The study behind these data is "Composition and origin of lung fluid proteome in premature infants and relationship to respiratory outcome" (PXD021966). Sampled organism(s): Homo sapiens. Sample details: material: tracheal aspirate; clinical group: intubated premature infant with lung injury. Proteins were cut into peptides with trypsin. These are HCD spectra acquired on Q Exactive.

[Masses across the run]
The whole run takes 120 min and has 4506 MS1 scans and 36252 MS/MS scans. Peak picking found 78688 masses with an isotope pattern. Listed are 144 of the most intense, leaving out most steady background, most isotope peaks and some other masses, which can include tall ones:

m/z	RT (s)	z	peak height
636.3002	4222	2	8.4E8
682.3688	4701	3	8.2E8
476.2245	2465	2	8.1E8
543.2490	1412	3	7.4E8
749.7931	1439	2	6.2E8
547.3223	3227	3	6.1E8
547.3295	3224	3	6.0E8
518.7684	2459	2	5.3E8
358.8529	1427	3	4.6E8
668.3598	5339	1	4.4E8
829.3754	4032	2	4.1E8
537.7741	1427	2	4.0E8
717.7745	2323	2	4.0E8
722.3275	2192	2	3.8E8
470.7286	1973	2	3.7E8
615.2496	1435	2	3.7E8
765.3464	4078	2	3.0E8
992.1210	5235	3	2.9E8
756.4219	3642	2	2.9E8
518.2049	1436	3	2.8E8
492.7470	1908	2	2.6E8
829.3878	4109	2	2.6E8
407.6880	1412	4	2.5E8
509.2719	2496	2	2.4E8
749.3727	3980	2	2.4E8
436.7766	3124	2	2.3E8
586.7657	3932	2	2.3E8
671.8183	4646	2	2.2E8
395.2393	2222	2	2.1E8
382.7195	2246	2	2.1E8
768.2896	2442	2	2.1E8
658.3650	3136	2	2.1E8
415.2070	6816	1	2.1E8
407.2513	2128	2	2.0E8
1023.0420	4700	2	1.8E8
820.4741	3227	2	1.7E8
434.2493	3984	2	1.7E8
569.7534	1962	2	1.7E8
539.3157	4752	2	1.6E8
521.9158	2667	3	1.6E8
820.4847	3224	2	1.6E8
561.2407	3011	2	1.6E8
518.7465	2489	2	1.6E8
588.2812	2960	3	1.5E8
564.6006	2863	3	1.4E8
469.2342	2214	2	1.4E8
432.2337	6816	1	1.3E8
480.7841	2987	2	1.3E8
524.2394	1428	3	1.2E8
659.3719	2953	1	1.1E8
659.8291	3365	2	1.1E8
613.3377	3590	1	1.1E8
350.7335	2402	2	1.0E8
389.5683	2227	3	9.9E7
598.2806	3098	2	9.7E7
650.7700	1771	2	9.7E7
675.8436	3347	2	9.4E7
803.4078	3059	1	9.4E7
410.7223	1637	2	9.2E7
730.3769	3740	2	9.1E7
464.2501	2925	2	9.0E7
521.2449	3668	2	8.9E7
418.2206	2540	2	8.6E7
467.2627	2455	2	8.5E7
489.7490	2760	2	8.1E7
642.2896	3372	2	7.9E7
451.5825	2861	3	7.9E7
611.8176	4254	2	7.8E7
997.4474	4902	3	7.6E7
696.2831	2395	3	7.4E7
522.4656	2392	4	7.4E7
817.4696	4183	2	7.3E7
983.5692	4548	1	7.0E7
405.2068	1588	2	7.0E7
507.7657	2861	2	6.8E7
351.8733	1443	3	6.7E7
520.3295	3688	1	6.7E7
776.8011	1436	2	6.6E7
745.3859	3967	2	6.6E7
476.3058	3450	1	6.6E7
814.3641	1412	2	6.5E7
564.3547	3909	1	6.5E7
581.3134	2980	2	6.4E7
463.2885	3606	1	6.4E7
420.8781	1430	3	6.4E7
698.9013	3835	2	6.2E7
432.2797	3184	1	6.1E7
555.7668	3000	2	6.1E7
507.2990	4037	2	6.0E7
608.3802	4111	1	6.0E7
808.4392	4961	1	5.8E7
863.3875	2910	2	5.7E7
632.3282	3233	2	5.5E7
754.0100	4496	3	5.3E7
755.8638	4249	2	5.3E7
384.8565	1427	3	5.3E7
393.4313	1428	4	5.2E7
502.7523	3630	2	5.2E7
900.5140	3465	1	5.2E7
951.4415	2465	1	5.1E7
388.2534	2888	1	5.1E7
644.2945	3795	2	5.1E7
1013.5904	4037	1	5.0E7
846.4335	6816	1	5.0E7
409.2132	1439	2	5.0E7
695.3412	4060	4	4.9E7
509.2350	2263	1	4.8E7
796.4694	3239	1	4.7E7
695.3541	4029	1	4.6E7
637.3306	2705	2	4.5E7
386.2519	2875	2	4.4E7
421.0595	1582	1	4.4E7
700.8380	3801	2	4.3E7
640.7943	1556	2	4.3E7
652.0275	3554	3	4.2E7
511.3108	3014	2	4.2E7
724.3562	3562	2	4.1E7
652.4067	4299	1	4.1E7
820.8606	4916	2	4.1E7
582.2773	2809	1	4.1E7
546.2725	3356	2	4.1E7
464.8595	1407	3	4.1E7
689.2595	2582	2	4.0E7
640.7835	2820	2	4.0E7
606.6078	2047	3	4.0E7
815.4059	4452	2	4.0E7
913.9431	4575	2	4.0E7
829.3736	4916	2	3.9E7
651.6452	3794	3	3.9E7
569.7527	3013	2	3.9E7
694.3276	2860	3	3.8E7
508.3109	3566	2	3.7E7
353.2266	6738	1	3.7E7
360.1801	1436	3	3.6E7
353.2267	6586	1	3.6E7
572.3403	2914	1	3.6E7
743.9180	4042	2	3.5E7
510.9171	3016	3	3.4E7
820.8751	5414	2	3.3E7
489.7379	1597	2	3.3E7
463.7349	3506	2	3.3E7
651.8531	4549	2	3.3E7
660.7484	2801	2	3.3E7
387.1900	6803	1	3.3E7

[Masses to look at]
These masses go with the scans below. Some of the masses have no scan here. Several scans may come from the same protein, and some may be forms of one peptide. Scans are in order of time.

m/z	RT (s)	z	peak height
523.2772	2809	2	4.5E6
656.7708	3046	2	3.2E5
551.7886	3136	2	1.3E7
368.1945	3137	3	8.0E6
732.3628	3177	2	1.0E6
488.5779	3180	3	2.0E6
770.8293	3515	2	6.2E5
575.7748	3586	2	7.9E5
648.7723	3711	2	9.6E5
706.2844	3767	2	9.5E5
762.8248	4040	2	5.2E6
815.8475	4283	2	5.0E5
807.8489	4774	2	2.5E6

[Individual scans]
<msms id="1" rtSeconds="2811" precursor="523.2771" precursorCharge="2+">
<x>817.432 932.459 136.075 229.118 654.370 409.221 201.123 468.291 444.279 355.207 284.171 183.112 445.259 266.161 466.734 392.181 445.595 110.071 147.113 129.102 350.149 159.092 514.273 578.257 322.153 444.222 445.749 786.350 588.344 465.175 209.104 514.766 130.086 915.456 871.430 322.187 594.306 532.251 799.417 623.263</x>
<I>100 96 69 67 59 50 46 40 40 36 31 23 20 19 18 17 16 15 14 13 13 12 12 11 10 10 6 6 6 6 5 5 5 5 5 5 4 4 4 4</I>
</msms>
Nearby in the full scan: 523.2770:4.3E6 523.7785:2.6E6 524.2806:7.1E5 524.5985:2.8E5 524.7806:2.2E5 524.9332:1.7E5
Sequence: IDYWLAHK
P(correct): 0.99
Also possible: none found
Source protein: Alpha-lactalbumin (LALBA, P00709)
Assigned peaks:
mz,ion
147.113,y1
284.171,y2
355.207,y3
468.291,y4
654.370,y5
817.432,y6
409.221,y6 2+
932.459,y7
466.734,y7 2+
229.118,b2
392.181,b3
578.257,b4
129.102,y1-H2O
130.086,y1-NH3
266.161,y2-H2O
201.123,a2
514.273,prec-H2O 2+
514.766,prec-NH3 2+
209.104,AH internal
322.153,YW-CO internal
322.187,LAH internal
350.149,YW internal
465.175,DYW internal
110.071,imm. H
136.075,imm. Y
159.092,imm. W

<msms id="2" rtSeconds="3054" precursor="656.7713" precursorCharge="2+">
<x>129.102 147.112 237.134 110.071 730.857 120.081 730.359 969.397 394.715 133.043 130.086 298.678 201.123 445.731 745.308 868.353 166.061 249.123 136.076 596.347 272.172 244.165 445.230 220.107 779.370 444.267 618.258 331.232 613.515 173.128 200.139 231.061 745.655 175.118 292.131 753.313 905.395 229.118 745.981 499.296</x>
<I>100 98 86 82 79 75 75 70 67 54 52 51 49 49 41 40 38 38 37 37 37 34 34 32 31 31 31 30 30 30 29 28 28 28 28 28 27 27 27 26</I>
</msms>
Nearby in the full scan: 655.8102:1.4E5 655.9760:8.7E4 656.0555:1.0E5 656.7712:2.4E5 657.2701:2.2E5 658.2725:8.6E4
Sequence: DDITDDIM[Oxidation]C[Carbamidomethyl]AK
P(correct): 0.99
Also possible: none found
Source protein: Alpha-lactalbumin (LALBA, P00709)
Assigned peaks:
mz,ion
147.112,y1
868.353,y7
969.397,y8
231.061,b2
129.102,y1-H2O
130.086,y1-NH3
200.139,y2-H2O
201.123,y2-NH3
905.395,y8-CH4SO
133.043,imm. C(cam)

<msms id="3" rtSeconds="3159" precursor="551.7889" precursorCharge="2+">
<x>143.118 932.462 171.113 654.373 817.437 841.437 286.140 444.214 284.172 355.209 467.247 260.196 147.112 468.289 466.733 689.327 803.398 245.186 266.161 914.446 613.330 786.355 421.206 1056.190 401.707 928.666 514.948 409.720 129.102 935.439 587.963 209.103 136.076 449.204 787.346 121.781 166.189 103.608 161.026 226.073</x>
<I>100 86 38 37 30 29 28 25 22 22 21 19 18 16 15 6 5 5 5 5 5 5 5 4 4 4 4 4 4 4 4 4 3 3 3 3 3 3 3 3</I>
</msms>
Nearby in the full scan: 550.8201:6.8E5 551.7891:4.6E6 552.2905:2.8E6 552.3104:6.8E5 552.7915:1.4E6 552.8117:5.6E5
Compared with scan 1, this peptide measures about 57.02 Da heavier. Recurring here: scan 1's y1, y2, y3, y4, y5, y6, y7 and y7 2+. Shifted by that mass: that scan's b2 to 286.140 (b3 here), b3 to 449.204 (b4 here).
Sequence: GIDYWLAHK
P(correct): 0.99
Also possible: none found
Source protein: Alpha-lactalbumin (LALBA, P00709)
Assigned peaks:
mz,ion
147.112,y1
284.172,y2
355.209,y3
468.289,y4
654.373,y5
817.437,y6
932.462,y7
466.733,y7 2+
171.113,b2
286.140,b3
449.204,b4
129.102,y1-H2O
266.161,y2-H2O
914.446,y7-H2O
143.118,a2
421.206,a4
209.103,AH internal
136.076,imm. Y

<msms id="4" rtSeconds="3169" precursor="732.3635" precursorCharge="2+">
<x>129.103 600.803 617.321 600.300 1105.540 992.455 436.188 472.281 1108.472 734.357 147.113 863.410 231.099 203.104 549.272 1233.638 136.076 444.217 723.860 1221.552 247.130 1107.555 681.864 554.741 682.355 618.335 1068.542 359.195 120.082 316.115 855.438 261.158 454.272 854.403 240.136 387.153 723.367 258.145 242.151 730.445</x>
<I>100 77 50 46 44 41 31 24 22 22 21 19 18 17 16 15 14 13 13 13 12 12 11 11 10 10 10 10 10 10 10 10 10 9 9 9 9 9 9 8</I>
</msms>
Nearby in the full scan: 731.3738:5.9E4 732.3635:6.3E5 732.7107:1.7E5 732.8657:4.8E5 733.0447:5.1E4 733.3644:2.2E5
Sequence: TEKLEQWLC[Carbamidomethyl]EK
P(correct): 0.99
Also possible: none found
Source protein: Alpha-lactalbumin (LALBA, P00709)
Assigned peaks:
mz,ion
147.113,y1
436.188,y3
549.272,y4
863.410,y6
992.455,y7
1105.540,y8
1233.638,y9
617.321,y9 2+
231.099,b2
359.195,b3
472.281,b4
129.103,y1-H2O
258.145,y2-H2O
454.272,b4-H2O
203.104,a2
723.367,prec-H2O 2+
723.860,prec-NH3 2+

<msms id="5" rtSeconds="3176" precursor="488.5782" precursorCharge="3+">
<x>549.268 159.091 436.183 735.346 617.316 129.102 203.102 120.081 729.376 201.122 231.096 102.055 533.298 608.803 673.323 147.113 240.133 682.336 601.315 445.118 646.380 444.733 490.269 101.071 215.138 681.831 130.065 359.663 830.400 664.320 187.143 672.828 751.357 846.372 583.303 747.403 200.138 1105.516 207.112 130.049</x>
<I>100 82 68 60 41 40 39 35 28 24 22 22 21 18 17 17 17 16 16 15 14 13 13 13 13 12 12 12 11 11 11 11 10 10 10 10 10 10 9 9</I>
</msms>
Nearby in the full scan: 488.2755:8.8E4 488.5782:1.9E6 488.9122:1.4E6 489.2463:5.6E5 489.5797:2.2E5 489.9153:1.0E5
The same neutral mass as scan 4, at another charge and at about the same time. Shared peaks include scan 4's b2, y1, y3, y4, y8 and y9 2+.
Sequence: TEKLEQWLC[Carbamidomethyl]EK
P(correct): 0.99
Also possible: none found
Source protein: Alpha-lactalbumin (LALBA, P00709)
Assigned peaks:
mz,ion
147.113,y1
436.183,y3
549.268,y4
735.346,y5
1105.516,y8
617.316,y9 2+
681.831,y10 2+
231.096,b2
601.315,b5
729.376,b6
129.102,y1-H2O
130.065,y2-NH3 2+
359.663,y5-NH3 2+
846.372,y6-NH3
608.803,y9-NH3 2+
672.828,y10-H2O 2+
673.323,y10-NH3 2+
583.303,b5-H2O
203.102,a2
101.071,imm. Q
102.055,imm. E
159.091,imm. W
682.336,y10 2+ 13C

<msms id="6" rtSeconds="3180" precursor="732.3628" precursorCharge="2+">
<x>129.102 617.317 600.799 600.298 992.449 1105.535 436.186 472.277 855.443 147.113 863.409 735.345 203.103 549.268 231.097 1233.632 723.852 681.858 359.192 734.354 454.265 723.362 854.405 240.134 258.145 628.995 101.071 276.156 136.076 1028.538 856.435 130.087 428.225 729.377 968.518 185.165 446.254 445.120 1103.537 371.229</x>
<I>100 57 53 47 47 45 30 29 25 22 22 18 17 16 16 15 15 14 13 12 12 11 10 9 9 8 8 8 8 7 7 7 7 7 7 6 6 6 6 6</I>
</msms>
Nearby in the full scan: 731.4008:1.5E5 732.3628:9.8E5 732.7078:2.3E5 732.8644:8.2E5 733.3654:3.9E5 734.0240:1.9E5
The same precursor as scan 4 and at about the same time. The peaks in common include that scan's y1, y3, y4, y6, y7, y8, y9 and y9 2+.
Sequence: TEKLEQWLC[Carbamidomethyl]EK
P(correct): 0.99
Also possible: none found
Source protein: Alpha-lactalbumin (LALBA, P00709)
Assigned peaks:
mz,ion
147.113,y1
276.156,y2
436.186,y3
549.268,y4
735.345,y5
863.409,y6
992.449,y7
1105.535,y8
1233.632,y9
617.317,y9 2+
231.097,b2
359.192,b3
472.277,b4
729.377,b6
1028.538,b8
129.102,y1-H2O
130.087,y1-NH3
258.145,y2-H2O
454.265,b4-H2O
203.103,a2
723.362,prec-H2O 2+
723.852,prec-NH3 2+
371.229,EKL internal
428.225,QWL internal
101.071,imm. Q

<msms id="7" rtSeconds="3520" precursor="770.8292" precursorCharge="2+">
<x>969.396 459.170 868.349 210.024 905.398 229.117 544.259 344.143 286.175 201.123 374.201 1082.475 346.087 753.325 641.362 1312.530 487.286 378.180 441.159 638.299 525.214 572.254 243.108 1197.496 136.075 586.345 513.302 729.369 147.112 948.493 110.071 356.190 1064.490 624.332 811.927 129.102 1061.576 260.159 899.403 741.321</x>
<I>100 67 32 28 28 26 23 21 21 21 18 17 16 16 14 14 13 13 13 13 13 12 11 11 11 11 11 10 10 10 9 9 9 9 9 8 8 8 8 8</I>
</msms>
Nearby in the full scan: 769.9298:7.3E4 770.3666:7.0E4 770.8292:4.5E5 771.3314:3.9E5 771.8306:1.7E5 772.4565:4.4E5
Against scan 2, the neutral mass is about 228.12 Da heavier. The peaks in common include that scan's y1, y7 and y8. Moved by the same mass: scan 2's b2 to 459.170 (b4 here).
Sequence: LDDDITDDIM[Oxidation]C[Carbamidomethyl]AK
P(correct): 0.99
Also possible: none found
Source protein: Alpha-lactalbumin (LALBA, P00709)
Assigned peaks:
mz,ion
147.112,y1
378.180,y3
525.214,y4
638.299,y5
753.325,y6
868.349,y7
969.396,y8
1082.475,y9
1197.496,y10
1312.530,y11
229.117,b2
344.143,b3
459.170,b4
572.254,b5
129.102,y1-H2O
905.398,y8-CH4SO
441.159,b4-H2O
201.123,a2
544.259,a5
346.087,DDD internal

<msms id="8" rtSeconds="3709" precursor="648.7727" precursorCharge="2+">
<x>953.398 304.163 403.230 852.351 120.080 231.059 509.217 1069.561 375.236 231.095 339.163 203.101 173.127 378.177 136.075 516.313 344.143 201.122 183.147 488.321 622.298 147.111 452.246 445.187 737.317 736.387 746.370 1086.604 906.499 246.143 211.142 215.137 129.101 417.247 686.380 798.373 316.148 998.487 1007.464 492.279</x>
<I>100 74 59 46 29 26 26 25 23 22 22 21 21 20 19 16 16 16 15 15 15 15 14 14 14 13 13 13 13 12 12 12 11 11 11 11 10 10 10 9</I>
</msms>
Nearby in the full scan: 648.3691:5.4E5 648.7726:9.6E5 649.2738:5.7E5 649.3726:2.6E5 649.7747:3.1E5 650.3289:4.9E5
Against scan 2, this peptide measures about 16.00 Da lighter. Recurring here: that scan's b2 and y1. Shifted by that mass: that scan's y7 to 852.351, y8 to 953.398.
Sequence: DDITDDIMC[Carbamidomethyl]AK
P(correct): 0.99
Also possible: none found
Source protein: Alpha-lactalbumin (LALBA, P00709)
Assigned peaks:
mz,ion
147.111,y1
378.177,y3
509.217,y4
622.298,y5
852.351,y7
953.398,y8
231.059,b2
344.143,b3
445.187,b4
129.101,y1-H2O
201.122,y2-NH3
316.148,a3

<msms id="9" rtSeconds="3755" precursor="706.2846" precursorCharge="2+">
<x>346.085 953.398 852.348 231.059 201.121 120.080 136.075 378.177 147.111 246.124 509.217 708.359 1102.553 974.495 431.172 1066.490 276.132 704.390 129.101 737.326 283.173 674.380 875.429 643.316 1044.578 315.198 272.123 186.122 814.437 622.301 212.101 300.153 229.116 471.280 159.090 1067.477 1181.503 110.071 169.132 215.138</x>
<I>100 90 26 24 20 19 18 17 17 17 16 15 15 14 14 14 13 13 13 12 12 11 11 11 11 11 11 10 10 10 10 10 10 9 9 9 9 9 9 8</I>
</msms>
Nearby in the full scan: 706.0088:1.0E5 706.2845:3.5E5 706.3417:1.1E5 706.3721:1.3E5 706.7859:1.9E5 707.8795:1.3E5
Against scan 8, the neutral mass is about 115.02 Da heavier. Recurring here: scan 8's b2, y1, y3, y4, y5, y7 and y8.
Sequence: DDDITDDIMC[Carbamidomethyl]AK
P(correct): 0.99
Also possible: none found
Source protein: Alpha-lactalbumin (LALBA, P00709)
Assigned peaks:
mz,ion
147.111,y1
378.177,y3
509.217,y4
622.301,y5
737.326,y6
852.348,y7
953.398,y8
1066.490,y9
1181.503,y10
231.059,b2
346.085,b3
129.101,y1-H2O
201.121,y2-NH3
215.138,IT internal
229.116,DI internal

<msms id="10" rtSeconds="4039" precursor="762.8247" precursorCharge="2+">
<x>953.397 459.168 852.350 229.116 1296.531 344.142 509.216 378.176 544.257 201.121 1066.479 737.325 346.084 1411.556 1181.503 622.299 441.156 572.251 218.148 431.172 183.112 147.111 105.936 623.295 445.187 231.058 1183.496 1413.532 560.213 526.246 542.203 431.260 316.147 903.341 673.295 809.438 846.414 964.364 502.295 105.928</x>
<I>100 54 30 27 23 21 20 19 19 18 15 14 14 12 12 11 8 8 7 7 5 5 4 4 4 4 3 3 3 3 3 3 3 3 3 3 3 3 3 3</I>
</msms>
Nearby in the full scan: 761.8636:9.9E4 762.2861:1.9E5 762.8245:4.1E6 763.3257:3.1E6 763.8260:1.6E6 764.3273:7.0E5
Compared with scan 7, the neutral mass is about 16.01 Da lighter. Shared peaks include scan 7's b2, b3, b4, b5, y1 and y3. Moved by the same mass: scan 7's y4 to 509.216, y5 to 622.299, y6 to 737.325, y7 to 852.350, y8 to 953.397.
Sequence: LDDDITDDIMC[Carbamidomethyl]AK
P(correct): 0.99
Also possible: none found
Source protein: Alpha-lactalbumin (LALBA, P00709)
Assigned peaks:
mz,ion
147.111,y1
218.148,y2
378.176,y3
509.216,y4
622.299,y5
737.325,y6
852.350,y7
953.397,y8
1066.479,y9
1181.503,y10
1296.531,y11
1411.556,y12
229.116,b2
344.142,b3
459.168,b4
572.251,b5
673.295,b6
903.341,b8
441.156,b4-H2O
201.121,a2
316.147,a3
431.172,a4
544.257,a5
231.058,DD internal
346.084,DDD internal
445.187,DDIT internal

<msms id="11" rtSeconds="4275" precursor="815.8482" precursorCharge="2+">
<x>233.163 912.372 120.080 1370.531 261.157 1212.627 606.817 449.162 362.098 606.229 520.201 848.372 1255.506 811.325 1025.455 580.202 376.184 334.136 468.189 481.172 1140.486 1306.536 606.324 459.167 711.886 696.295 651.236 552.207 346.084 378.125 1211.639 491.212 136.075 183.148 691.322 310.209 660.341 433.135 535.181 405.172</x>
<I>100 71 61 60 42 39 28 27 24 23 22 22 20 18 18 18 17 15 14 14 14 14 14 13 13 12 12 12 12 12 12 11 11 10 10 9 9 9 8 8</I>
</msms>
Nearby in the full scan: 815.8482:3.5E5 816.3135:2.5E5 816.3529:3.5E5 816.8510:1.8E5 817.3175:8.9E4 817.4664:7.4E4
Sequence: FLDDDITDDIM[Oxidation]CAK
P(correct): 0.99
Also possible: none found
Source protein: Alpha-lactalbumin (LALBA, P00709)
Assigned peaks:
mz,ion
468.189,y4
696.295,y6
811.325,y7
912.372,y8
1025.455,y9
1140.486,y10
1255.506,y11
1370.531,y12
261.157,b2
376.184,b3
491.212,b4
848.372,y8-CH4SO
1306.536,y12-CH4SO
233.163,a2
346.084,DDD internal
459.167,LDDD internal
120.080,imm. F

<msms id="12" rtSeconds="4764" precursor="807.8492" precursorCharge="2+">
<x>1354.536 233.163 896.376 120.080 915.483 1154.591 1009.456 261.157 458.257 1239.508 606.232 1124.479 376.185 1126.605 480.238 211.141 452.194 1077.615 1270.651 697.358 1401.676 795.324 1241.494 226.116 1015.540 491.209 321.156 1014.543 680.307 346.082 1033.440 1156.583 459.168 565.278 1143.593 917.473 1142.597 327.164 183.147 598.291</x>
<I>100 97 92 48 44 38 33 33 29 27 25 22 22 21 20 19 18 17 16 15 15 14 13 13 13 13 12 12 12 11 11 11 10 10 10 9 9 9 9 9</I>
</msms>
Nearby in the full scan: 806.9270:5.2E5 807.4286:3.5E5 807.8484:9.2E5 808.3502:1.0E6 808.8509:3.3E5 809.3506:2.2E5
Relative to scan 11, this peptide measures about 16.00 Da lighter. The peaks in common include that scan's b2, b3 and b4. Moved by the same mass: scan 11's y4 to 452.194, y6 to 680.307, y7 to 795.324, y8 to 896.376, y9 to 1009.456.
Sequence: FLDDDITDDIMCAK
P(correct): 0.99
Also possible: none found
Source protein: Alpha-lactalbumin (LALBA, P00709)
Assigned peaks:
mz,ion
321.156,y3
452.194,y4
565.278,y5
680.307,y6
795.324,y7
896.376,y8
1009.456,y9
1124.479,y10
1239.508,y11
1354.536,y12
261.157,b2
376.185,b3
491.209,b4
606.232,b5
233.163,a2
346.082,DDD internal
459.168,LDDD internal
120.080,imm. F

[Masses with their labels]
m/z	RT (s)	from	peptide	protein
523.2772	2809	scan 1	IDYWLAHK	LALBA
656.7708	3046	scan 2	DDITDDIM[Oxidation]C[Carbamidomethyl]AK	LALBA
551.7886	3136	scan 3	GIDYWLAHK	LALBA
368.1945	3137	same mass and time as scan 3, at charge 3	GIDYWLAHK	LALBA
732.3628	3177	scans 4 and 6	TEKLEQWLC[Carbamidomethyl]EK	LALBA
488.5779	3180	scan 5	TEKLEQWLC[Carbamidomethyl]EK	LALBA
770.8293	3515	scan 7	LDDDITDDIM[Oxidation]C[Carbamidomethyl]AK	LALBA
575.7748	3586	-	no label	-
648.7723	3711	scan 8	DDITDDIMC[Carbamidomethyl]AK	LALBA
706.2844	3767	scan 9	DDDITDDIMC[Carbamidomethyl]AK	LALBA
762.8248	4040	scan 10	LDDDITDDIMC[Carbamidomethyl]AK	LALBA
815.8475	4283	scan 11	FLDDDITDDIM[Oxidation]CAK	LALBA
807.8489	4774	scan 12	FLDDDITDDIMCAK	LALBA

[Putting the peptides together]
- Scans 1, 2, 3, 4, 5, 6, 7, 8, 9, 10, 11 and 12: 7 peptides of Alpha-lactalbumin (LALBA, P00709). These scans cover residues 99-112, 119-127 and 131-141 of its 142 residues.